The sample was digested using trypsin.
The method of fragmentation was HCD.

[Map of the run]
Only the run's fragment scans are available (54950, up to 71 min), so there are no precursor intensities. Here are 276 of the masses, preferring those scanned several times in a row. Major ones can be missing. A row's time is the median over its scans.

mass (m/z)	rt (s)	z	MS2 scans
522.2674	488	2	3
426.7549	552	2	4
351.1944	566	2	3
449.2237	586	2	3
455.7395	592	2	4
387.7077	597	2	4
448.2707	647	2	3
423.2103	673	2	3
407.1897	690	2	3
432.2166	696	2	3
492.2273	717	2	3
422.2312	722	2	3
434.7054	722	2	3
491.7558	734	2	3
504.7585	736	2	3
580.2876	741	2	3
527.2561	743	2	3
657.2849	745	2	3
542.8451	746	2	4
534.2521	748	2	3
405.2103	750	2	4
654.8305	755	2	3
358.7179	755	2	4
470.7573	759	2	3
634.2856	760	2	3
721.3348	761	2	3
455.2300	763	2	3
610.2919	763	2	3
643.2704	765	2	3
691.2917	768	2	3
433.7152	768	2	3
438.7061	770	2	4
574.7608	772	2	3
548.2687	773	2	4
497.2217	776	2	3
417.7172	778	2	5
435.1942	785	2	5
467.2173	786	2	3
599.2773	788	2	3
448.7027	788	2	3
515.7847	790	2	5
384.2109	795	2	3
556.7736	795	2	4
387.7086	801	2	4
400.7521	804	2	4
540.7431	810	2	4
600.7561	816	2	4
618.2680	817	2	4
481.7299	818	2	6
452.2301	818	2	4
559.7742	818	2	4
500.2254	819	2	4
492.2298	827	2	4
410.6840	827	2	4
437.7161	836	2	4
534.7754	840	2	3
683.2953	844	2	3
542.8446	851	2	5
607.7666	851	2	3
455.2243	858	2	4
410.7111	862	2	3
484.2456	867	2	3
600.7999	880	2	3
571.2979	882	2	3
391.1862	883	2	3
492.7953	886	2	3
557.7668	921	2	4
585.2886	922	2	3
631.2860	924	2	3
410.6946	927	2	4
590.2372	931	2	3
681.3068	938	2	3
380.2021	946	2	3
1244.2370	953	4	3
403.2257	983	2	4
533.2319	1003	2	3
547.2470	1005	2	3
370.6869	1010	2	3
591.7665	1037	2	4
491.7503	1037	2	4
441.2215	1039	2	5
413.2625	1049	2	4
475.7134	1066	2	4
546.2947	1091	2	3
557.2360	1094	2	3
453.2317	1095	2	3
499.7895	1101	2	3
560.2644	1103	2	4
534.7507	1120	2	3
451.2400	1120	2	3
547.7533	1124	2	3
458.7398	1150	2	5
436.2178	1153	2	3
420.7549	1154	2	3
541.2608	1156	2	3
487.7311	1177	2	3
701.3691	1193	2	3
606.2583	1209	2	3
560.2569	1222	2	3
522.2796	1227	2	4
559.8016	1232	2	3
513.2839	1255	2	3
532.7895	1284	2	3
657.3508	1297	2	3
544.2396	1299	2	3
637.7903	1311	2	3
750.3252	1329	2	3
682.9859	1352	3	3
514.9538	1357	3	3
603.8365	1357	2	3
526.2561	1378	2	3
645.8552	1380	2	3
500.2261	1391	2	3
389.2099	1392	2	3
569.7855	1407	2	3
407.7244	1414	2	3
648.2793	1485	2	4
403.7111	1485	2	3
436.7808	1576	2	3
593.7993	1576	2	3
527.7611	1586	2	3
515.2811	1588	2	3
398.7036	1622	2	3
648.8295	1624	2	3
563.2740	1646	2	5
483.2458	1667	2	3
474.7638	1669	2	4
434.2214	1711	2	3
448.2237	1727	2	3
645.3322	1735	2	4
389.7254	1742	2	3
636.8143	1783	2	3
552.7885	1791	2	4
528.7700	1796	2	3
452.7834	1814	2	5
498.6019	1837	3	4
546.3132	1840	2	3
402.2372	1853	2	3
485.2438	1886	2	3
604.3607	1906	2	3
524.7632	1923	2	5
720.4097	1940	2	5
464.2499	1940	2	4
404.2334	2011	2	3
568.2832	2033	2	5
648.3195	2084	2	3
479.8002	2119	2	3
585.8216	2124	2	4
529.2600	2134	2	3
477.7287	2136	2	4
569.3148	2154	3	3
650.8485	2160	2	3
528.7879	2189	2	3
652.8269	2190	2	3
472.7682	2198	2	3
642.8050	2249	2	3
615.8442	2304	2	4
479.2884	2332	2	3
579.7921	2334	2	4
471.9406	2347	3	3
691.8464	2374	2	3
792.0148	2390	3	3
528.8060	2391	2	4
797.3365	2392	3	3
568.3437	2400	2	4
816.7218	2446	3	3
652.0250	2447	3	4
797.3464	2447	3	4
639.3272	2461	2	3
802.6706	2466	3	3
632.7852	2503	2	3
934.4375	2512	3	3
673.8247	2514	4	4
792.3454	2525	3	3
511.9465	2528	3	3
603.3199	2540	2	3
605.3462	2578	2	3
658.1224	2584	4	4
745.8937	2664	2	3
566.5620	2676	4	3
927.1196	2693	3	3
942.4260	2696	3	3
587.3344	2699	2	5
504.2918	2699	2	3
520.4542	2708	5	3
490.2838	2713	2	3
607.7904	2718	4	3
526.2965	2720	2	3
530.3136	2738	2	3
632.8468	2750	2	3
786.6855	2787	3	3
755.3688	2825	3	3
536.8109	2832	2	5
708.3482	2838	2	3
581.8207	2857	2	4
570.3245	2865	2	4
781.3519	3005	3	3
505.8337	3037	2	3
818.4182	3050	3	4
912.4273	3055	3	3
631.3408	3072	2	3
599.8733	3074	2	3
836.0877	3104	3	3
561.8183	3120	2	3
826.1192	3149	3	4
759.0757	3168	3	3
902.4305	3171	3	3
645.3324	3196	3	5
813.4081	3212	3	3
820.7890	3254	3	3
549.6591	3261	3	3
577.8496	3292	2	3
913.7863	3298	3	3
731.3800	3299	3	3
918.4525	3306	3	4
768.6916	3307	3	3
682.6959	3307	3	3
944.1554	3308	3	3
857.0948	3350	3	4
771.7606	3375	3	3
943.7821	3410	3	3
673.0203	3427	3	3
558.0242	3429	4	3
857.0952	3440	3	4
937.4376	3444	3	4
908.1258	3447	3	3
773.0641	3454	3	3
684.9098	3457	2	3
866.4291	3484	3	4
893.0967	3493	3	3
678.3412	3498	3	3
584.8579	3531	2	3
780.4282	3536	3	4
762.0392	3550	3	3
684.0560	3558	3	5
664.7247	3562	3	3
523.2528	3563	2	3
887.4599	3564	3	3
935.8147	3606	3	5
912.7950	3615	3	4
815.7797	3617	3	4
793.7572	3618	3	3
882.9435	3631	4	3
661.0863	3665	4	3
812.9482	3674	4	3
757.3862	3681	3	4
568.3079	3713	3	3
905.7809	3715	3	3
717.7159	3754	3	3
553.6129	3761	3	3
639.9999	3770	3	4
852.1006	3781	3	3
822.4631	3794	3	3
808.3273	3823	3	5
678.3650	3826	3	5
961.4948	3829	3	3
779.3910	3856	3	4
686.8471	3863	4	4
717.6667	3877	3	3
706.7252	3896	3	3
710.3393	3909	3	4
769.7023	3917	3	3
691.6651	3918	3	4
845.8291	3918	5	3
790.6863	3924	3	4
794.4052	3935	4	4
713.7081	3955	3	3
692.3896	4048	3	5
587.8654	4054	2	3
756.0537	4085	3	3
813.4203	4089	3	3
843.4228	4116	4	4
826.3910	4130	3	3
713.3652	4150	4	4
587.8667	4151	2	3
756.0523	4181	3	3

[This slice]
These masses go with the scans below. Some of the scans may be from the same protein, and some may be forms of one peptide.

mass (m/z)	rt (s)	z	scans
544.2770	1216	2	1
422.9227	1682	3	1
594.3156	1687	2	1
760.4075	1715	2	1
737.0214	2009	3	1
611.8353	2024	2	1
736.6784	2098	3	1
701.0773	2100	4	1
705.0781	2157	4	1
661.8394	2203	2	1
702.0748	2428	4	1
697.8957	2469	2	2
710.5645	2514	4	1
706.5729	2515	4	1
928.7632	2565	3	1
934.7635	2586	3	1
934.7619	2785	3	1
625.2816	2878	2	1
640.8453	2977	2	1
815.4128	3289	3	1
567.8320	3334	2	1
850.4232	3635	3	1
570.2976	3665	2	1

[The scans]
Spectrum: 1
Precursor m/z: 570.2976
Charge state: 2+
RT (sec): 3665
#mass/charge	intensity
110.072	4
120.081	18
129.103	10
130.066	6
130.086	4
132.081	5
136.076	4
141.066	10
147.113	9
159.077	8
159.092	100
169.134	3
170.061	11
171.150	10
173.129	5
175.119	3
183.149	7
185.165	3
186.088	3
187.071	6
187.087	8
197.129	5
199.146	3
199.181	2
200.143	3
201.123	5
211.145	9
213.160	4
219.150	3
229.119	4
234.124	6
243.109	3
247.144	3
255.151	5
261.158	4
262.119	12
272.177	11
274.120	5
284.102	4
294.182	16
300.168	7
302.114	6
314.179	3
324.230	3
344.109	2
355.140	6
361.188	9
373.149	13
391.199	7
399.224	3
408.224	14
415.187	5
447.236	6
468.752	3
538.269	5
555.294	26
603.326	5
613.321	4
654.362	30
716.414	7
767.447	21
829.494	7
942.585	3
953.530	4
Peaks accounted for: 147.113 [y(1) +K], 294.182 [y(2) +F], 408.224 [y(3) +N], 555.294 [y(4) +F], 654.362 [y(5) +V], 767.447 [y(6) +L], 953.530 [y(7) +W], 187.071 [b(2) +AD], 373.149 [b(3) +W], 129.103 [y(1)-H2O], 130.086 [y(1)-NH3], 391.199 [y(3)-NH3], 538.269 [y(4)-NH3], 468.752 [y(7)-NH3++], 355.140 [b(3)-H2O], 159.077 [a(2)], 185.165 [int. LV-CO], 213.160 [int. LV], 219.150 [int. VF-CO], 234.124 [int. FN-CO], 247.144 [int. VF], 262.119 [int. FN], 274.120 [int. DW-CO], 302.114 [int. DW], 361.188 [int. VFN], 120.081 [imm F], 159.092 [imm W]
Call: ADWLVFNFK
Match confidence: 99%
Probable co-eluting peptide: VPLILGVWGGK, 2+, precursor 569.85. Ions: 197.129 [b(2)], 261.158 [y(3)], 447.236 [y(4)], 603.326 [y(6)], 716.414 [y(7)], 829.494 [y(8)], 942.585 [y(9)]

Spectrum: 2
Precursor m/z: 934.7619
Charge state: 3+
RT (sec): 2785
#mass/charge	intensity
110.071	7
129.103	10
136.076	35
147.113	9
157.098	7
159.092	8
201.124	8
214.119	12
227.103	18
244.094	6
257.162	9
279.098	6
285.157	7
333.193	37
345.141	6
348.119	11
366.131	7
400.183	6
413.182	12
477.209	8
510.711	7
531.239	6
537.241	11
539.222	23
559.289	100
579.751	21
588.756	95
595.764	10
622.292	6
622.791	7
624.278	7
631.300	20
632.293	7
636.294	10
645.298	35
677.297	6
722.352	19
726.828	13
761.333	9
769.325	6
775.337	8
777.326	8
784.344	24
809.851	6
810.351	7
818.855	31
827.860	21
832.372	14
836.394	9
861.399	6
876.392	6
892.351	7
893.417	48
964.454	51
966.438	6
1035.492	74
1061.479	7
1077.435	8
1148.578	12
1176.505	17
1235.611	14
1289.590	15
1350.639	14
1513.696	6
Peaks accounted for: 147.113 [y(1) +K], 333.193 [y(2) +W], 559.289 [y(4) +PE], 722.352 [y(5) +Y], 836.394 [y(6) +N], 893.417 [y(7) +G], 964.454 [y(8) +A], 1035.492 [y(9) +A], 1148.578 [y(10) +I], 1235.611 [y(11) +S], 1350.639 [y(12) +D], 1513.696 [y(13) +Y], 157.098 [b(2) +VG], 214.119 [b(3) +G], 285.157 [b(4) +A], 400.183 [b(5) +N[Deamidated]], 537.241 [b(6) +H], 624.278 [b(7) +S], 761.333 [b(8) +H], 832.372 [b(9) +A], 1061.479 [b(11) +TQ], 531.239 [b(11)++], 1176.505 [b(12) +D], 588.756 [b(12)++], 1289.590 [b(13) +L], 645.298 [b(13)++], 726.828 [b(14)++ +Y], 784.344 [b(15)++ +D], 827.860 [b(16)++ +S], 876.392 [y(7)-NH3], 579.751 [b(12)-H2O++], 636.294 [b(13)-H2O++], 775.337 [b(15)-H2O++], 818.855 [b(16)-H2O++], 129.103 [a(2)], 257.162 [a(4)], 201.124 [int. SI], 227.103 [int. PE], 244.094 [int. QD], 279.098 [int. YD], 345.141 [int. TQD], 348.119 [int. YDS-H2O], 366.131 [int. YDS], 413.182 [int. PEW], 110.071 [imm H], 136.076 [imm Y], 159.092 [imm W]
Call: VGGAN[Deamidated]HSHATQDLYDSIAAGNYPEWK
Match confidence: 98%

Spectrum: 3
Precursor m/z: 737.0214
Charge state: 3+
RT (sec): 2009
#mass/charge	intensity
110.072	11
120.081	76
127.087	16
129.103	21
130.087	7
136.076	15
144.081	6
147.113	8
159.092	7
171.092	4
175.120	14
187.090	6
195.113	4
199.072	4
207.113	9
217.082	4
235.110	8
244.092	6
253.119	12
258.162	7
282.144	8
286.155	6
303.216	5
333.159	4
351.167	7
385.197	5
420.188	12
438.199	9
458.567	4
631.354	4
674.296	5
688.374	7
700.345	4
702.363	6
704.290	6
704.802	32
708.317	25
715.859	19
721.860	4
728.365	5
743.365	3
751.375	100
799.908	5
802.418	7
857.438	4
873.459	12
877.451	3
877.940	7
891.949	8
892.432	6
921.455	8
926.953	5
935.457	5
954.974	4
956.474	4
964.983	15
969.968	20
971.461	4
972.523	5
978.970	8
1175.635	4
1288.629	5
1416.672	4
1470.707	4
Peaks accounted for: 175.120 [y(1) +R], 303.216 [y(2) +K], 631.354 [y(6)], 688.374 [y(7) +G], 802.418 [y(8) +N], 873.459 [y(9) +A], 972.523 [y(10) +V], 1416.672 [y(14)], 286.155 [b(2) +VW], 674.296 [b(5)-H2O], 258.162 [a(2)], 136.076 [imm Y], 159.092 [imm W]
Call: VWENYVEGEEVANGGAAEKR selected as M+2
Match confidence: 90%

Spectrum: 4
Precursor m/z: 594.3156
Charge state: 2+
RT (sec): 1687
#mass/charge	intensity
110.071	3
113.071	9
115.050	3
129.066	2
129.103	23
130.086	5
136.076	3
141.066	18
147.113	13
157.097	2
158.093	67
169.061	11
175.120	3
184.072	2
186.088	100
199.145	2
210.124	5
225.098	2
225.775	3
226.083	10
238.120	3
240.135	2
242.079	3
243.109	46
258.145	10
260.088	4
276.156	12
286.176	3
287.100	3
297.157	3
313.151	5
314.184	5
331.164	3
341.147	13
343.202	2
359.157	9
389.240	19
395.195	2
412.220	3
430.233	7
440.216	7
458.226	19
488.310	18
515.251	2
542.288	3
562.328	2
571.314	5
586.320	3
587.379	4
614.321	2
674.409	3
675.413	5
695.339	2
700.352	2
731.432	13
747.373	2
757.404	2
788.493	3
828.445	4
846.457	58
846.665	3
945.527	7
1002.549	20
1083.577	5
Peaks accounted for: 147.113 [y(1) +K], 276.156 [y(2) +E], 389.240 [y(3) +I], 488.310 [y(4) +V], 587.379 [y(5) +V], 674.409 [y(6) +S], 731.432 [y(7) +G], 846.457 [y(8) +N[Deamidated]], 945.527 [y(9) +V], 1002.549 [y(10) +G], 186.088 [b(2) +NA], 243.109 [b(3) +G], 129.103 [y(1)-H2O], 130.086 [y(1)-NH3], 258.145 [y(2)-H2O], 828.445 [y(8)-H2O], 169.061 [b(2)-NH3], 225.098 [b(3)-H2O], 226.083 [b(3)-NH3], 158.093 [a(2)], 129.066 [int. AG], 157.097 [int. GV], 199.145 [int. VV], 242.079 [int. N[Deamidated]GS-H2O], 260.088 [int. N[Deamidated]GS], 286.176 [int. SVV], 359.157 [int. VN[Deamidated]GS]
Call: NAGVN[Deamidated]GSVVIEK
Match confidence: 99%

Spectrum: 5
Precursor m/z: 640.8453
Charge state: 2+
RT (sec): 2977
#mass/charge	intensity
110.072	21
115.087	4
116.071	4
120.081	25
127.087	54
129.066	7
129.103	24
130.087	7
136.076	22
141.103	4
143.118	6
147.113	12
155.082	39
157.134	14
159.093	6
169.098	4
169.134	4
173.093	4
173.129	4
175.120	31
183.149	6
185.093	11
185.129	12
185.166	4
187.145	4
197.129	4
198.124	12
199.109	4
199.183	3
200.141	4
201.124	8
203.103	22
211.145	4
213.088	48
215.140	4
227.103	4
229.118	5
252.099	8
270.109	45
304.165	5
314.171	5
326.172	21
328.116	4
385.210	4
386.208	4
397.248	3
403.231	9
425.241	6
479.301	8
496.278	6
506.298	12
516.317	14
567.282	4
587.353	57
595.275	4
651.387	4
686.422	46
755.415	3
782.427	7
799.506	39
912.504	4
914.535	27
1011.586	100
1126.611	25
Peaks accounted for: 175.120 [y(1) +R], 304.165 [y(2) +E], 403.231 [y(3) +V], 516.317 [y(4) +I], 587.353 [y(5) +A], 686.422 [y(6) +V], 799.506 [y(7) +L], 914.535 [y(8) +D], 1011.586 [y(9) +P], 506.298 [y(9)++], 1126.611 [y(10) +D], 155.082 [b(2) +GP], 270.109 [b(3) +D], 595.275 [b(6) +PDL], 386.208 [y(3)-NH3], 252.099 [b(3)-H2O], 127.087 [a(2)], 567.282 [a(6)], 157.134 [int. AI-CO], 185.093 [int. PD-CO], 185.129 [int. AI], 201.124 [int. DL-CO], 213.088 [int. PD], 229.118 [int. DL], 326.172 [int. PDL], 328.116 [int. DPD], 425.241 [int. PDLV], 496.278 [int. PDLVA]
Call: GPDPDLVAIVER
Match confidence: 99%

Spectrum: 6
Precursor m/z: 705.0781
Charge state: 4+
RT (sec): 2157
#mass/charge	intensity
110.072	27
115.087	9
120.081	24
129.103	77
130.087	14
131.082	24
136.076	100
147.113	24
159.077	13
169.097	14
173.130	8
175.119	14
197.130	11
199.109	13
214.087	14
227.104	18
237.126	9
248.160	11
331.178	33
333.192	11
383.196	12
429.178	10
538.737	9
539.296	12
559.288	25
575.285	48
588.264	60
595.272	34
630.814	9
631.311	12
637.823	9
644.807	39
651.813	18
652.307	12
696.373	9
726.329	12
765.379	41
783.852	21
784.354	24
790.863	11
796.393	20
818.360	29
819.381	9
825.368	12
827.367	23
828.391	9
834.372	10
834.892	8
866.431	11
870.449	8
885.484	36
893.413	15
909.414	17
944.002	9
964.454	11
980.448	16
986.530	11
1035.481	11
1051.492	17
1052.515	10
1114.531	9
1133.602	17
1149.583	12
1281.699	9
Peaks accounted for: 147.113 [y(1) +K], 575.285 [y(4) +PEW[Oxidation]], 909.414 [y(7) +GNY], 980.448 [y(8) +A], 1051.492 [y(9) +A], 588.264 [b(12)++], 644.807 [b(13)++ +L], 783.852 [b(15)++ +YD], 827.367 [b(16)++ +S], 130.087 [y(1)-NH3], 331.178 [y(2)-H2O], 834.372 [y(6)-H2O], 818.360 [b(16)-H2O++], 129.103 [a(2)], 199.109 [int. PE-CO], 227.104 [int. PE], 429.178 [int. PEW[Oxidation]], 110.072 [imm H], 136.076 [imm Y], 784.354 [b(15)++ isotope]
Call: VGGANHSHATQDLYDSIAAGNYPEW[Oxidation]K
Match confidence: 25%
Alternatives: VGGANHSHATQDLYDSIAAGNYP[Oxidation]EWK (confidence 15%); something unlisted (confidence 60%)

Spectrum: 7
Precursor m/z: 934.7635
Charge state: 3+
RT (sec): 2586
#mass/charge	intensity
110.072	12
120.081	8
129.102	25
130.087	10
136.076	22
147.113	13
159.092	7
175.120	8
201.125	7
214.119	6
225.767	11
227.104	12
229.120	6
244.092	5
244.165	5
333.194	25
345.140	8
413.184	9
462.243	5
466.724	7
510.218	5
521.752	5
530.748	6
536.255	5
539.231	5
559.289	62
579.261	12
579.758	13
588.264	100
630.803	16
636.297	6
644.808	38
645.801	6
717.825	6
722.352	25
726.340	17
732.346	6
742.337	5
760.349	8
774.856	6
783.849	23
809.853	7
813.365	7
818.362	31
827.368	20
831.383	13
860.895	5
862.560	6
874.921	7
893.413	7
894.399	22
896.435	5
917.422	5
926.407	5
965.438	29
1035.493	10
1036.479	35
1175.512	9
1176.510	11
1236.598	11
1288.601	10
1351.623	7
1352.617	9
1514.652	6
The same precursor as scan 2, but 3 min earlier. A modification may sit on another residue here, which would move the fragments between the two sites. The peaks in common include scan 2's b(3), y(1), y(2), y(4) and y(5).
Peaks accounted for: 147.113 [y(1) +K], 333.194 [y(2) +W], 462.243 [y(3) +E], 559.289 [y(4) +P], 722.352 [y(5) +Y], 894.399 [y(7) +GN[Deamidated]], 965.438 [y(8) +A], 1036.479 [y(9) +A], 1236.598 [y(11) +SI], 1351.623 [y(12) +D], 214.119 [b(3) +VGG], 536.255 [b(6) +ANH], 760.349 [b(8) +SH], 831.383 [b(9) +A], 466.724 [b(10)++ +T], 530.748 [b(11)++ +Q], 1175.512 [b(12) +D], 588.264 [b(12)++], 1288.601 [b(13) +L], 644.808 [b(13)++], 726.340 [b(14)++ +Y], 783.849 [b(15)++ +D], 827.368 [b(16)++ +S], 130.087 [y(1)-NH3], 742.337 [b(8)-H2O], 813.365 [b(9)-H2O], 521.752 [b(11)-H2O++], 579.261 [b(12)-H2O++], 579.758 [b(12)-NH3++], 636.297 [b(13)-NH3++], 717.825 [b(14)-NH3++], 774.856 [b(15)-H2O++], 818.362 [b(16)-H2O++], 129.102 [a(2)], 201.125 [int. SI], 227.104 [int. PE], 229.120 [int. DL], 244.092 [int. QD], 345.140 [int. TQD], 413.184 [int. PEW], 110.072 [imm H], 136.076 [imm Y], 159.092 [imm W], 1176.510 [b(12) isotope], 1352.617 [y(12) isotope]
Call: VGGANHSHATQDLYDSIAAGN[Deamidated]YPEWK
Match confidence: 98%

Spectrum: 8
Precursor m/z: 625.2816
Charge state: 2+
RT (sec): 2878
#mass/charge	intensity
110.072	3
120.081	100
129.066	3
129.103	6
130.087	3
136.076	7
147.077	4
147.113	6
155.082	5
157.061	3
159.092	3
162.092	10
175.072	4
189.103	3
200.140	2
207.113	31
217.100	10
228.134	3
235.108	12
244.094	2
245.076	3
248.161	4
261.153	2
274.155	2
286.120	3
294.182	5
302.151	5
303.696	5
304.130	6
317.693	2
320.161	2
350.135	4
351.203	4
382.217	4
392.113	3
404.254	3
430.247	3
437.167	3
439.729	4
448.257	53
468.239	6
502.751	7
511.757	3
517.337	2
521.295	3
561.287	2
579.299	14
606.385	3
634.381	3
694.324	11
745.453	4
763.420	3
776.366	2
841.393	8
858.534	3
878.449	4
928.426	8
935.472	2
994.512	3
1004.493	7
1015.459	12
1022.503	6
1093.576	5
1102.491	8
Peaks accounted for: 147.113 [y(1) +K], 294.182 [y(2) +F], 351.203 [y(3) +G], 448.257 [y(4) +P], 579.299 [y(5) +M], 694.324 [y(6) +D], 841.393 [y(7) +F], 928.426 [y(8) +S], 1015.459 [y(9) +S], 1102.491 [y(10) +S], 235.108 [b(2) +FS], 129.103 [y(1)-H2O], 130.087 [y(1)-NH3], 430.247 [y(4)-H2O], 217.100 [b(2)-H2O], 304.130 [b(3)-H2O], 207.113 [a(2)], 147.077 [int. SS-CO], 155.082 [int. PG], 157.061 [int. SS-H2O], 175.072 [int. SS], 302.151 [int. PGF], 350.135 [int. SFD], 437.167 [int. SSFD], 120.081 [imm F]
Call: FSSSFDMPGFK
Match confidence: 99%

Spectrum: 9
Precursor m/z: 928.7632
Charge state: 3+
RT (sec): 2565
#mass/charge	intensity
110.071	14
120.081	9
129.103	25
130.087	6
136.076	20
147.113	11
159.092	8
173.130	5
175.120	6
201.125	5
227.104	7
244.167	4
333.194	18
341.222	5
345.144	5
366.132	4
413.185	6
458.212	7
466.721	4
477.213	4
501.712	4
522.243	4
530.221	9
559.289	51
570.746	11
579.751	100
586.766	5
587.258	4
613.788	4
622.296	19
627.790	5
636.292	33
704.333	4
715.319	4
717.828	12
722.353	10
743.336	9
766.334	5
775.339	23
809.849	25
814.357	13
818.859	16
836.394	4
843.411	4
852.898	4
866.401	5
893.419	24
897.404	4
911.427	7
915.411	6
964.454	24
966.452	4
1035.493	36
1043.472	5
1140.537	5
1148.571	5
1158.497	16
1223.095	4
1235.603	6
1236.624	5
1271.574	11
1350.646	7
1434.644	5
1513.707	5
Relative to scan 2, the neutral mass is about 18.00 Da lighter. Recurring here: that scan's y(6), y(7), y(8), y(9), y(10), y(11), y(12) and y(13). Moved by the same mass, divided by the ion's charge: that scan's b(8) to 743.336, b(9) to 814.357, b(11) to 1043.472, b(11)++ to 522.243, b(12) to 1158.497.
Peaks accounted for: 147.113 [y(1) +K], 333.194 [y(2) +W], 559.289 [y(4) +PE], 722.353 [y(5) +Y], 836.394 [y(6) +N], 893.419 [y(7) +G], 964.454 [y(8) +A], 1035.493 [y(9) +A], 1148.571 [y(10) +I], 1235.603 [y(11) +S], 1350.646 [y(12) +D], 1513.707 [y(13) +Y], 743.336 [b(8)], 814.357 [b(9) +A], 915.411 [b(10) +T], 458.212 [b(10)++], 1043.472 [b(11) +Q], 522.243 [b(11)++], 1158.497 [b(12) +D], 579.751 [b(12)++], 1271.574 [b(13) +L], 636.292 [b(13)++], 1434.644 [b(14) +Y], 717.828 [b(14)++], 775.339 [b(15)++ +D], 818.859 [b(16)++ +S], 130.087 [y(1)-NH3], 704.333 [y(5)-H2O], 897.404 [b(10)-H2O], 570.746 [b(12)-H2O++], 627.790 [b(13)-NH3++], 766.334 [b(15)-H2O++], 809.849 [b(16)-H2O++], 866.401 [b(17)-H2O++], 129.103 [a(2)], 173.130 [int. SI-CO], 201.125 [int. SI], 227.104 [int. PE], 345.144 [int. TQD], 366.132 [int. YDS], 413.185 [int. PEW], 110.071 [imm H], 136.076 [imm Y], 159.092 [imm W]
Call: VGGAN[Ammonia-loss]HSHATQDLYDSIAAGNYPEWK
Match confidence: 65%
Alternatives: something unlisted (confidence 35%)

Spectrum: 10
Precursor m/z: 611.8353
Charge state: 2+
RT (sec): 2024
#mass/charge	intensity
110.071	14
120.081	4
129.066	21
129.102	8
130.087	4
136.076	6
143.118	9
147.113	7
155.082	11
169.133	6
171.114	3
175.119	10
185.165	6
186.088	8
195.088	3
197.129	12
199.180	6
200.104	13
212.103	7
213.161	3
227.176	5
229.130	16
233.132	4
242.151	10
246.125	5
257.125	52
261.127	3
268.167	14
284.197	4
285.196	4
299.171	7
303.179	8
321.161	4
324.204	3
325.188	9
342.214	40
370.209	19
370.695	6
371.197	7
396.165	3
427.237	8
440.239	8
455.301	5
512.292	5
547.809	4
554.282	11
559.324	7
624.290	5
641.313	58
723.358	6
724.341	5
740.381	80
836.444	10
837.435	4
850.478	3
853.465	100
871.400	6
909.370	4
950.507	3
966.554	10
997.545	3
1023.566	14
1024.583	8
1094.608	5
Peaks accounted for: 175.119 [y(1) +R], 303.179 [y(3) +GA], 440.239 [y(4) +H], 554.282 [y(5) +N], 641.313 [y(6) +S], 321.161 [y(6)++], 740.381 [y(7) +V], 370.695 [y(7)++], 853.465 [y(8) +I], 427.237 [y(8)++], 966.554 [y(9) +I], 1023.566 [y(10) +G], 512.292 [y(10)++], 1094.608 [y(11) +A], 547.809 [y(11)++], 129.066 [b(2) +GA], 200.104 [b(3) +A], 257.125 [b(4) +G], 370.209 [b(5) +I], 229.130 [y(2)-NH3], 624.290 [y(6)-NH3], 723.358 [y(7)-NH3], 836.444 [y(8)-NH3], 342.214 [a(5)], 143.118 [int. GI-CO], 171.114 [int. GI], 185.165 [int. IV-CO], 195.088 [int. HG], 199.180 [int. II-CO], 213.161 [int. IV], 227.176 [int. II], 242.151 [int. AGI], 284.197 [int. GII], 396.165 [int. SNHG], 110.071 [imm H]
Call: GAAGIIVSNHGAR
Match confidence: 99%
Source protein: (S)-2-hydroxy-acid oxidase (LOC123044949, A0A3B6C505)

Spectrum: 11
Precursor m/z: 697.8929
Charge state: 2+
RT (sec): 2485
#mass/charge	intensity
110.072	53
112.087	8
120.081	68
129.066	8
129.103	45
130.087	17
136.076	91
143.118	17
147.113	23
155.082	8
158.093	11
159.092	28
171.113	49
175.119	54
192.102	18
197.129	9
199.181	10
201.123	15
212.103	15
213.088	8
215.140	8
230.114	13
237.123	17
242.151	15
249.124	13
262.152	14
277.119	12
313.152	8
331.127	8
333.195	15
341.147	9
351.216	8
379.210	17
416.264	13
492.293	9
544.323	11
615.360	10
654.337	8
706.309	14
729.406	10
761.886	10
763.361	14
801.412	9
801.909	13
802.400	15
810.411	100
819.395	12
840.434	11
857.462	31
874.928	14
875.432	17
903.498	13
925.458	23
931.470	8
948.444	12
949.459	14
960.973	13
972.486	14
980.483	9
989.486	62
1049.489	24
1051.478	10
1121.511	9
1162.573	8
Peaks accounted for: 147.113 [y(1) +K], 333.195 [y(2) +W], 903.498 [y(7)], 129.066 [b(2) +AG], 242.151 [b(3) +L], 379.210 [b(4) +H], 492.293 [b(5) +I], 129.103 [y(1)-H2O], 130.087 [y(1)-NH3], 351.216 [a(4)], 110.072 [imm H], 159.092 [imm W]
Call: AGLHIVEQTLWK
Match confidence: 99%
Probable co-eluting peptide: IGPTEPSQLSINQNAQGLAR, 3+, precursor 698.70. Ions: 171.113 [b(2)], 175.119 [y(1)], 416.264 [y(4)], 544.323 [y(5)], 615.360 [y(6)], 729.406 [y(7)], 857.462 [y(8)]

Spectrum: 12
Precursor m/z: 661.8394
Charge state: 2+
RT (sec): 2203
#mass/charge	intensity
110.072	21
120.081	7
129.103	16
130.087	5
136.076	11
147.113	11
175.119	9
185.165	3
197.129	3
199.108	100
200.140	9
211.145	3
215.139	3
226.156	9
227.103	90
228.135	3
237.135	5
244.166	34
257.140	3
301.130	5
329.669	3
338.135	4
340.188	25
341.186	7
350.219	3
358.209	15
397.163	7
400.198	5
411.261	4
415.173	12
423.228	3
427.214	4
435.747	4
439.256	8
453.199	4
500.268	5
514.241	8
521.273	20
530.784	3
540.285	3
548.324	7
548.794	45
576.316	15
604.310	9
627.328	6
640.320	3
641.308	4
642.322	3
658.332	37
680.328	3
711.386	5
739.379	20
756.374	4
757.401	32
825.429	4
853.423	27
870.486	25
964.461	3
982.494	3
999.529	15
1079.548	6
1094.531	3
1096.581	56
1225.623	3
Peaks accounted for: 147.113 [y(1) +K], 244.166 [y(2) +P], 358.209 [y(3) +N], 521.273 [y(4) +Y], 658.332 [y(5) +H], 329.669 [y(5)++], 757.401 [y(6) +V], 870.486 [y(7) +I], 435.747 [y(7)++], 999.529 [y(8) +E], 500.268 [y(8)++], 1096.581 [y(9) +P], 548.794 [y(9)++], 1225.623 [y(10) +E], 227.103 [b(2) +PE], 453.199 [b(4) +PE], 129.103 [y(1)-H2O], 130.087 [y(1)-NH3], 226.156 [y(2)-H2O], 341.186 [y(3)-NH3], 641.308 [y(5)-NH3], 982.494 [y(8)-NH3], 1079.548 [y(9)-NH3], 540.285 [y(9)-NH3++], 604.310 [y(10)-H2O++], 199.108 [a(2)], 237.135 [int. VH], 301.130 [int. HY], 340.188 [int. PEI], 350.219 [int. IVH], 400.198 [int. VHY], 415.173 [int. HYN], 439.256 [int. PEIV], 514.241 [int. VHYN], 576.316 [int. PEIVH], 739.379 [int. PEIVHY], 110.072 [imm H], 136.076 [imm Y]
Call: PEPEIVHYNPK
Match confidence: 85%
Alternatives: PEPELVHYNPK (confidence 15%)

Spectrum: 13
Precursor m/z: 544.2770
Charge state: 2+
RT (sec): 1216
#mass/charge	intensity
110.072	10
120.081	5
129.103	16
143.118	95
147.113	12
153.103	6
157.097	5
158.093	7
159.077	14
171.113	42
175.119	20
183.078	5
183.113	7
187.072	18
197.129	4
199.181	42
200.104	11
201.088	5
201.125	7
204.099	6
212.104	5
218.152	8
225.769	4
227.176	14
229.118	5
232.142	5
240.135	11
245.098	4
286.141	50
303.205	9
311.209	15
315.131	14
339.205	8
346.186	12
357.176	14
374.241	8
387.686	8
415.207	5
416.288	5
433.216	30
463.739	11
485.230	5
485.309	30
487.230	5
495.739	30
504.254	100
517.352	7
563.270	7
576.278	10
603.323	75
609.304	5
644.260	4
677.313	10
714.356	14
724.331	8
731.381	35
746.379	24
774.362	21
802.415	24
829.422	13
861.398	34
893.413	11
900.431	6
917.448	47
Peaks accounted for: 175.119 [y(1) +R], 232.142 [y(2) +G], 346.186 [y(4) +GG], 433.216 [y(5) +S], 504.254 [y(6) +A], 603.323 [y(7) +V], 731.381 [y(8) +Q], 802.415 [y(9) +A], 917.448 [y(10) +D], 171.113 [b(2) +GI], 286.141 [b(3) +D], 357.176 [b(4) +A], 485.230 [b(5) +Q], 158.093 [y(1)-NH3], 415.207 [y(5)-H2O], 487.230 [y(6)-NH3], 714.356 [y(8)-NH3], 900.431 [y(10)-NH3], 153.103 [b(2)-H2O], 143.118 [a(2)], 159.077 [int. AS], 187.072 [int. DA], 200.104 [int. AQ], 201.125 [int. ID-CO], 229.118 [int. ID], 315.131 [int. DAQ]
Call: GIDAQVASGGGR
Match confidence: 99%

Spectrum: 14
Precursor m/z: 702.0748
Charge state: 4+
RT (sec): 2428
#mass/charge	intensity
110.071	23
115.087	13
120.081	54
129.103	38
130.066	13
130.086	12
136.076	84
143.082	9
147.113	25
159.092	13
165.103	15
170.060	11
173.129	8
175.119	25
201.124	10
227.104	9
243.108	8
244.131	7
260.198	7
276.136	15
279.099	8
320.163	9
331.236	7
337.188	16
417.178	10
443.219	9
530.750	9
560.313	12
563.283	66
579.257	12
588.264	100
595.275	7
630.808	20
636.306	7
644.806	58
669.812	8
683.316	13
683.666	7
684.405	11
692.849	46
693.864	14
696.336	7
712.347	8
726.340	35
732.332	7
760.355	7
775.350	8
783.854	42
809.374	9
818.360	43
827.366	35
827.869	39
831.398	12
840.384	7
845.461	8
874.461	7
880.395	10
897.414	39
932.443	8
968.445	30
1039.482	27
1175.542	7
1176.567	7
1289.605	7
Relative to scan 7, this peptide measures about 3.00 Da heavier. Shared peaks include scan 7's b(8), b(9), b(11)++, b(12)++, b(13)++, b(15)++, b(16)++ and y(1). Moved by the same mass: that scan's y(7) to 897.414, y(8) to 968.445, y(9) to 1039.482.
Peaks accounted for: 147.113 [y(1) +K], 337.188 [y(2) +W[Trp->Kynurenin]], 563.283 [y(4) +PE], 726.340 [y(5) +Y], 840.384 [y(6) +N], 897.414 [y(7) +G], 968.445 [y(8) +A], 1039.482 [y(9) +A], 760.355 [b(8)], 831.398 [b(9) +A], 932.443 [b(10) +T], 530.750 [b(11)++ +Q], 1175.542 [b(12) +D], 588.264 [b(12)++], 644.806 [b(13)++ +L], 783.854 [b(15)++ +YD], 827.366 [b(16)++ +S], 130.086 [y(1)-NH3], 320.163 [y(2)-NH3], 880.395 [y(7)-NH3], 579.257 [b(12)-H2O++], 775.350 [b(15)-NH3++], 818.360 [b(16)-H2O++], 129.103 [a(2)], 115.087 [int. AA-CO], 143.082 [int. AA], 173.129 [int. SI-CO], 201.124 [int. SI], 227.104 [int. PE], 243.108 [int. GAN], 279.099 [int. YD], 417.178 [int. PEW[Trp->Kynurenin]], 110.071 [imm H], 136.076 [imm Y], 159.092 [imm W], 827.869 [b(16)++ isotope]
Call: VGGANHSHATQDLYDSIAAGNYPEW[Trp->Kynurenin]K
Match confidence: 90%

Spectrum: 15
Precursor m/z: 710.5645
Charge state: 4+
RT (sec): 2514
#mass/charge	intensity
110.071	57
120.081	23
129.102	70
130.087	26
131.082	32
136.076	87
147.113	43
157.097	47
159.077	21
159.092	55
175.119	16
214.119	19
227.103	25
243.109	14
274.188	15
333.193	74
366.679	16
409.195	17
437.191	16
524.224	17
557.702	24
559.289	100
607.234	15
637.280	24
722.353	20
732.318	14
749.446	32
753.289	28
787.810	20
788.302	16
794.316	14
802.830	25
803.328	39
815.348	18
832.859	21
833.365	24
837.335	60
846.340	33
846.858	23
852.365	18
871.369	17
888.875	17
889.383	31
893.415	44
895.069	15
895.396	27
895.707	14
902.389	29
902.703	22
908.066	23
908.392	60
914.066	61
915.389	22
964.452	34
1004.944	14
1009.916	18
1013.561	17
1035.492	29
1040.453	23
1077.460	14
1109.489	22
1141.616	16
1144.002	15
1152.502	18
Relative to scan 7, this peptide measures about 36.96 Da heavier. Shared peaks include scan 7's b(3), y(1), y(2), y(4) and y(5).
Peaks accounted for: 147.113 [y(1) +K], 333.193 [y(2) +W], 559.289 [y(4) +PE], 722.353 [y(5) +Y], 893.415 [y(7) +GN], 964.452 [y(8) +A], 1035.492 [y(9) +A], 832.859 [y(14)++], 1004.944 [y(17)++ +TQD], 1040.453 [y(18)++ +A], 1152.502 [y(20)++ +SH], 852.365 [y(22)+++ +NH], 914.066 [y(25)+++ +GGA], 157.097 [b(2) +VG], 214.119 [b(3) +G], 802.830 [b(15)++], 846.340 [b(16)++ +S], 130.087 [y(1)-NH3], 794.316 [b(15)-NH3++], 837.335 [b(16)-H2O++], 129.102 [a(2)], 227.103 [int. PE], 243.109 [int. GAN], 110.071 [imm H], 136.076 [imm Y], 159.092 [imm W], 803.328 [b(15)++ isotope], 833.365 [y(14)++ isotope]
Call: VGGANHSHATQDLYDSIAAGNYPEWK + a calcium ion in place of two protons (+37.947 Da) (site open)
Match confidence: 90%

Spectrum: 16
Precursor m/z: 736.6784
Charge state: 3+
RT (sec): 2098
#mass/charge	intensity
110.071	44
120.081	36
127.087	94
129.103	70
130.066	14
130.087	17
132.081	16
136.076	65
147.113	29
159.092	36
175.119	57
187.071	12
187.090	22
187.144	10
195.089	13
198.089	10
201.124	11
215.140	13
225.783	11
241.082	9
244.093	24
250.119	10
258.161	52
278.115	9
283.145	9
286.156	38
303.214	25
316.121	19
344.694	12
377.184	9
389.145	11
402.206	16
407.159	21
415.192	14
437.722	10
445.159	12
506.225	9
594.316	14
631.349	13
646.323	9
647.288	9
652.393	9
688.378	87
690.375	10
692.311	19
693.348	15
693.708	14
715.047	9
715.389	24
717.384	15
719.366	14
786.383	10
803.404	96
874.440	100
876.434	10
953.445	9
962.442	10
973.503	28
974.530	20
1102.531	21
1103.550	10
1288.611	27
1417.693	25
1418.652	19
Peaks accounted for: 175.119 [y(1) +R], 303.214 [y(2) +K], 631.349 [y(6)], 688.378 [y(7) +G], 344.694 [y(7)++], 803.404 [y(8) +N[Deamidated]], 402.206 [y(8)++], 874.440 [y(9) +A], 437.722 [y(9)++], 973.503 [y(10) +V], 1102.531 [y(11) +E], 1288.611 [y(13) +GE], 286.156 [b(2) +VW], 415.192 [b(3) +E], 692.311 [b(5) +NY], 786.383 [y(8)-NH3], 953.445 [y(18)-NH3++], 258.161 [a(2)], 187.071 [int. EG], 244.093 [int. EN], 250.119 [int. NY-CO], 278.115 [int. NY], 377.184 [int. NYV], 389.145 [int. ENY-H2O], 407.159 [int. ENY], 445.159 [int. EGEE], 506.225 [int. ENYV], 136.076 [imm Y], 159.092 [imm W]
Call: VWENYVEGEEVAN[Deamidated]GGAAEKR
Match confidence: 99%

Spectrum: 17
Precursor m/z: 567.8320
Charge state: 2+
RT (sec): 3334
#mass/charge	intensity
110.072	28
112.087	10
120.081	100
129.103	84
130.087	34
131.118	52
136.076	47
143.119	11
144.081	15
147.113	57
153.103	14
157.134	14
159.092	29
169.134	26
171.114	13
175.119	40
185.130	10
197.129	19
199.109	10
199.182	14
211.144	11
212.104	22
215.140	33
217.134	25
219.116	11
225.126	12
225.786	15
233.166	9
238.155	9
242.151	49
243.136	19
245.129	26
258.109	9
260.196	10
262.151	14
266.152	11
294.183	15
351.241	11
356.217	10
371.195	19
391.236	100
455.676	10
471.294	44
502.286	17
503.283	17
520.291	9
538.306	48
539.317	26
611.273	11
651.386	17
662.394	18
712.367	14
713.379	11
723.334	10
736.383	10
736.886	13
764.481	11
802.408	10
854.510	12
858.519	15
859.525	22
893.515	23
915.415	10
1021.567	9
Peaks accounted for: 147.113 [y(1) +K], 294.183 [y(2) +F], 391.236 [y(3) +P], 538.306 [y(4) +F], 651.386 [y(5) +I], 764.481 [y(6) +I], 893.515 [y(7) +Q[Deamidated]], 1021.567 [y(8) +Q], 242.151 [b(2) +LQ], 371.195 [b(3) +Q[Deamidated]], 129.103 [y(1)-H2O], 130.087 [y(1)-NH3], 520.291 [y(4)-H2O], 225.126 [b(2)-NH3], 356.217 [int. Q[Deamidated]II], 120.081 [imm F]
Call: LQQ[Deamidated]IIFPFK
Match confidence: 95%

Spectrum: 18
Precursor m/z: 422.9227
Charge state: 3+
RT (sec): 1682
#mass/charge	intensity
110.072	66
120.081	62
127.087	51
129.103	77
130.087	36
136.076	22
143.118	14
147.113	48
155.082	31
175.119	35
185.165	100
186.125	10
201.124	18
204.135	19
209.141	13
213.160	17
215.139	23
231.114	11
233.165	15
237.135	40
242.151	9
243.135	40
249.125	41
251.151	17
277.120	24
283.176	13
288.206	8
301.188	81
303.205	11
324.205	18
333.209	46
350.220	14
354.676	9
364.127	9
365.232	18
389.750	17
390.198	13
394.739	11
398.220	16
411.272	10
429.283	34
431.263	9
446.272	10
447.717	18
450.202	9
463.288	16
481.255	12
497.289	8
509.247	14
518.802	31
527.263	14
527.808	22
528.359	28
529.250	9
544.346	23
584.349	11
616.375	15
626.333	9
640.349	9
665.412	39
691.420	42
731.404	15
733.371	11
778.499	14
Peaks accounted for: 147.113 [y(1) +K], 204.135 [y(2) +G], 301.188 [y(3) +P], 429.283 [y(4) +K], 665.412 [y(6) +HV], 333.209 [y(6)++], 778.499 [y(7) +L], 389.750 [y(7)++], 463.288 [y(8)++ +F], 527.808 [y(9)++ +E], 584.349 [y(10)++ +I], 213.160 [b(2) +VI], 129.103 [y(1)-H2O], 130.087 [y(1)-NH3], 186.125 [y(2)-H2O], 283.176 [y(3)-H2O], 411.272 [y(4)-H2O], 518.802 [y(9)-H2O++], 185.165 [a(2)], 127.087 [int. PG-CO], 155.082 [int. PG], 209.141 [int. HV-CO], 215.139 [int. IE-CO], 237.135 [int. HV], 243.135 [int. IE], 249.125 [int. EF-CO], 251.151 [int. LH], 277.120 [int. EF], 350.220 [int. LHV], 365.232 [int. HVK], 398.220 [int. FLH], 497.289 [int. FLHV], 527.263 [int. EFLH], 110.072 [imm H], 120.081 [imm F]
Call: VIEFLHVKPGK
Match confidence: 99%

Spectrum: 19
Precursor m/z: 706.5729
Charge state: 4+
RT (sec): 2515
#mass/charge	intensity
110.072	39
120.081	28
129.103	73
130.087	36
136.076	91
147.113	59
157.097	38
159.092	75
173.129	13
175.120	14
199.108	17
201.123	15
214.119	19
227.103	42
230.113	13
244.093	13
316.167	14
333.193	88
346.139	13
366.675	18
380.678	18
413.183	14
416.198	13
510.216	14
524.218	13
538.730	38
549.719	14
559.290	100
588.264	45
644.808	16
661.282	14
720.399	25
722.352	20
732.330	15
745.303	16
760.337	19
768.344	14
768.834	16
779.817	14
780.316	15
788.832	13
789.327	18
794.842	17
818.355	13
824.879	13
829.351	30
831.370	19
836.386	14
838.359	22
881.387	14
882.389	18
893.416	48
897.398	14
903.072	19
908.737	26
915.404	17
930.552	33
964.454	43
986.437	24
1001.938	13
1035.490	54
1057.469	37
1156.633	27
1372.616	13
Relative to scan 15, this peptide measures about 15.97 Da lighter. Recurring here: scan 15's b(3), y(1), y(2), y(4), y(5), y(7), y(8) and y(9). Shifted by that mass, divided by the ion's charge: that scan's b(15)++ to 794.842, b(16)++ to 838.359, y(14)++ to 824.879, y(25)+++ to 908.737.
Peaks accounted for: 147.113 [y(1) +K], 333.193 [y(2) +W], 559.290 [y(4) +PE], 722.352 [y(5) +Y], 893.416 [y(7) +GN], 964.454 [y(8) +A], 1035.490 [y(9) +A], 1372.616 [y(12) +D[Cation:Na]SI], 768.344 [y(13)++ +Y], 824.879 [y(14)++ +L], 908.737 [y(25)+++], 157.097 [b(2) +VG], 214.119 [b(3) +G], 380.678 [b(8)++], 416.198 [b(9)++ +A], 588.264 [b(12)++ +TQD], 644.808 [b(13)++ +L], 794.842 [b(15)++ +YD[Cation:Na]], 838.359 [b(16)++ +S], 130.087 [y(1)-NH3], 316.167 [y(2)-NH3], 915.404 [b(10)-NH3], 829.351 [b(16)-H2O++], 129.103 [a(2)], 173.129 [int. SI-CO], 199.108 [int. PE-CO], 201.123 [int. SI], 227.103 [int. PE], 230.113 [int. TQ], 244.093 [int. QD], 413.183 [int. PEW], 110.072 [imm H], 136.076 [imm Y], 159.092 [imm W]
Call: VGGANHSHATQDLYDSIAAGNYPEWK with a sodium ion in place of a proton (+21.982 Da) (unlocalised)
Match confidence: 90%

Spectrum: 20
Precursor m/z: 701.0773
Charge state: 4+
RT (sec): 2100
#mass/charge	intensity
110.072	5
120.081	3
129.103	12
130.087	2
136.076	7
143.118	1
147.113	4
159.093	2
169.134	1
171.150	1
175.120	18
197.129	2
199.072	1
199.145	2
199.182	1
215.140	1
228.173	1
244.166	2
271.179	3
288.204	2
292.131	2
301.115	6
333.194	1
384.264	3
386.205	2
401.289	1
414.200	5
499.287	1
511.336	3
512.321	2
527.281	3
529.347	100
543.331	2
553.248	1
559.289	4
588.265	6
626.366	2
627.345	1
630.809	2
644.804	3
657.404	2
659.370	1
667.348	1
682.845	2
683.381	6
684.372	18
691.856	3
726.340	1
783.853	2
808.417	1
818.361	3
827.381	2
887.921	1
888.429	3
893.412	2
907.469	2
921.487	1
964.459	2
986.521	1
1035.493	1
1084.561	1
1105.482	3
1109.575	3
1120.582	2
Against scan 2, this peptide measures about 0.98 Da lighter. Shared peaks include that scan's y(1), y(2), y(4), y(7), y(8) and y(9). Shifted by that mass, divided by the ion's charge: scan 2's b(12)++ to 588.265, b(13)++ to 644.804, b(14)++ to 726.340, b(15)++ to 783.853.
Peaks accounted for: 147.113 [y(1) +K], 333.194 [y(2) +W], 559.289 [y(4) +PE], 893.412 [y(7) +GNY], 964.459 [y(8) +A], 1035.493 [y(9) +A], 588.265 [b(12)++], 644.804 [b(13)++ +L], 726.340 [b(14)++ +Y], 783.853 [b(15)++ +D], 130.087 [y(1)-NH3], 818.361 [b(16)-H2O++], 129.103 [a(2)], 110.072 [imm H], 136.076 [imm Y], 159.093 [imm W]
Call: VGGANHSHATQDLYDSIAAGNYPEWK
Match confidence: 90%

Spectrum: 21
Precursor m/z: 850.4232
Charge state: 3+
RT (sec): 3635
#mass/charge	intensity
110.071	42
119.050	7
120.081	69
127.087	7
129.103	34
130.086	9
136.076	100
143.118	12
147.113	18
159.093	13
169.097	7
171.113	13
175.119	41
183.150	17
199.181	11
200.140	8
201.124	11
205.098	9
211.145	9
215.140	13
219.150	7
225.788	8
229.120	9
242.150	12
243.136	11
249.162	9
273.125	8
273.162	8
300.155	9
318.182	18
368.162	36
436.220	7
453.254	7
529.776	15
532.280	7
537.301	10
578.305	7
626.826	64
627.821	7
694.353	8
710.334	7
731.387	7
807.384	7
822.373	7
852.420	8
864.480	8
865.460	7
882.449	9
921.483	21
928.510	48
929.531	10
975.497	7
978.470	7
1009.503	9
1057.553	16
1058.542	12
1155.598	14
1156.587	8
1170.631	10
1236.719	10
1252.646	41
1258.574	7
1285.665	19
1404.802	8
Peaks accounted for: 175.119 [y(1) +R], 694.353 [y(6)], 921.483 [y(9) +GGI], 1058.542 [y(10) +H], 529.776 [y(10)++], 1155.598 [y(11) +P], 578.305 [y(11)++], 1252.646 [y(12) +P], 626.826 [y(12)++], 978.470 [y(19)++], 205.098 [b(2) +FG], 368.162 [b(3) +Y], 143.118 [int. GI-CO], 169.097 [int. AP], 171.113 [int. GI], 201.124 [int. LD-CO], 215.140 [int. LE-CO], 229.120 [int. LD], 242.150 [int. GIA], 243.136 [int. LE], 300.155 [int. ALD], 110.071 [imm H], 120.081 [imm F], 136.076 [imm Y]
Call: FGYLLEALDM[Oxidation]GAPPHGGIAYGLDR
Match confidence: 90%

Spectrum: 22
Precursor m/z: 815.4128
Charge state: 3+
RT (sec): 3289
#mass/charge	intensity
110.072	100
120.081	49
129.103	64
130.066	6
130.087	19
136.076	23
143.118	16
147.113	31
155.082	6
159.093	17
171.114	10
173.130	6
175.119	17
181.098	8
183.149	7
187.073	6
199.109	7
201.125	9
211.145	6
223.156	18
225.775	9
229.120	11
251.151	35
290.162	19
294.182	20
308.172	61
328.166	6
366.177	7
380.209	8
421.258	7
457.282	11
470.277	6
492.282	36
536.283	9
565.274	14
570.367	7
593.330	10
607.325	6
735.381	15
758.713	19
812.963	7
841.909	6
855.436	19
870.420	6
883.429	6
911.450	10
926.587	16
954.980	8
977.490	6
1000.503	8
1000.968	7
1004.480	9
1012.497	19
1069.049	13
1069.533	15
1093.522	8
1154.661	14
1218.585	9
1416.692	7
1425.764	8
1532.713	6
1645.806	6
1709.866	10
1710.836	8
Peaks accounted for: 147.113 [y(1) +K], 294.182 [y(2) +F], 492.282 [y(4) +PT], 593.330 [y(5) +T], 1709.866 [y(14)], 855.436 [y(14)++], 954.980 [y(16)++ +AQ], 1012.497 [y(17)++ +D], 1069.049 [y(18)++ +L], 758.713 [y(19)+++ +H], 171.114 [b(2) +AV], 308.172 [b(3) +H], 421.258 [b(4) +L], 536.283 [b(5) +D], 607.325 [b(6) +A], 735.381 [b(7) +Q], 129.103 [y(1)-H2O], 130.087 [y(1)-NH3], 290.162 [b(3)-H2O], 143.118 [a(2)], 181.098 [int. TP-H2O], 187.073 [int. DA], 199.109 [int. TP], 201.125 [int. LD-CO], 223.156 [int. HL-CO], 229.120 [int. LD], 251.151 [int. HL], 366.177 [int. HLD], 110.072 [imm H], 120.081 [imm F]
Call: AVHLDAQPFDMERDLLTPTFK
Match confidence: 75%
Alternatives: something unlisted (confidence 25%)

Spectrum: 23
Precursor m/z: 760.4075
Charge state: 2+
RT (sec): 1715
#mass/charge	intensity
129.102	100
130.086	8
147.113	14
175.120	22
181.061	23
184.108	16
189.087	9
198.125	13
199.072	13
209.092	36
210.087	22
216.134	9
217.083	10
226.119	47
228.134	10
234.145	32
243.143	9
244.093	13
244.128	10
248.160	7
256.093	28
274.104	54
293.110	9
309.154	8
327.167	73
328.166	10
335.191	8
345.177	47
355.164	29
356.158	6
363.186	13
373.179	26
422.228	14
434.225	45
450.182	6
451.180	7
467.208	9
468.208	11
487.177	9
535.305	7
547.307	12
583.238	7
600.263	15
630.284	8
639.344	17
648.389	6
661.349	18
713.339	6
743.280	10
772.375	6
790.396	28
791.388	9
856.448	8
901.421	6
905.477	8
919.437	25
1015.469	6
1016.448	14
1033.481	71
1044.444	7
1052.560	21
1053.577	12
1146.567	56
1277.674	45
Peaks accounted for: 147.113 [y(1) +K], 248.160 [y(2) +T], 335.191 [y(3) +S], 422.228 [y(4) +S], 535.305 [y(5) +I], 648.389 [y(6) +I], 905.477 [y(8) +QE], 1052.560 [y(9) +F], 1277.674 [y(11) +PQ], 639.344 [y(11)++], 243.143 [b(2) +NK], 129.102 [y(1)-H2O], 130.086 [y(1)-NH3], 226.119 [b(2)-NH3], 363.186 [b(6)-H2O++]
Call: NKPQFQEIISSTK
Match confidence: 99%

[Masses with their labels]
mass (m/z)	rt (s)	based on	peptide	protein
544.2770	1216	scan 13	GIDAQVASGGGR	-
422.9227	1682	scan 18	VIEFLHVKPGK	-
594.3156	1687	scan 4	NAGVN[Deamidated]GSVVIEK	-
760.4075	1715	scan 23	NKPQFQEIISSTK	-
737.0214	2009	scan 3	VWENYVEGEEVANGGAAEKR selected as M+2	-
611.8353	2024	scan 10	GAAGIIVSNHGAR	(S)-2-hydroxy-acid oxidase (A0A3B6C505)
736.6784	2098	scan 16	VWENYVEGEEVAN[Deamidated]GGAAEKR	-
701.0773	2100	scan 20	VGGANHSHATQDLYDSIAAGNYPEWK	-
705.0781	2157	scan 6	VGGANHSHATQDLYDSIAAGNYPEW[Oxidation]K (only a guess)	-
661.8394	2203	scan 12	PEPEIVHYNPK	-
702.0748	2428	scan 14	VGGANHSHATQDLYDSIAAGNYPEW[Trp->Kynurenin]K	-
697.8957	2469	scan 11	AGLHIVEQTLWK	-
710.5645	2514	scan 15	VGGANHSHATQDLYDSIAAGNYPEWK with a calcium ion in place of two protons (+37.947 Da) (unlocalised)	-
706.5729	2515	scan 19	VGGANHSHATQDLYDSIAAGNYPEWK plus a sodium ion in place of a proton (+21.982 Da), site not determined	-
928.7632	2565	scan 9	VGGAN[Ammonia-loss]HSHATQDLYDSIAAGNYPEWK (uncertain)	-
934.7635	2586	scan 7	VGGANHSHATQDLYDSIAAGN[Deamidated]YPEWK	-
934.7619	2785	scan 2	VGGAN[Deamidated]HSHATQDLYDSIAAGNYPEWK	-
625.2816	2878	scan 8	FSSSFDMPGFK	-
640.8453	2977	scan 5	GPDPDLVAIVER	-
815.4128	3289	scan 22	AVHLDAQPFDMERDLLTPTFK (uncertain)	-
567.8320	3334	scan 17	LQQ[Deamidated]IIFPFK	-
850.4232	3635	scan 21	FGYLLEALDM[Oxidation]GAPPHGGIAYGLDR	-
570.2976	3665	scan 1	ADWLVFNFK	-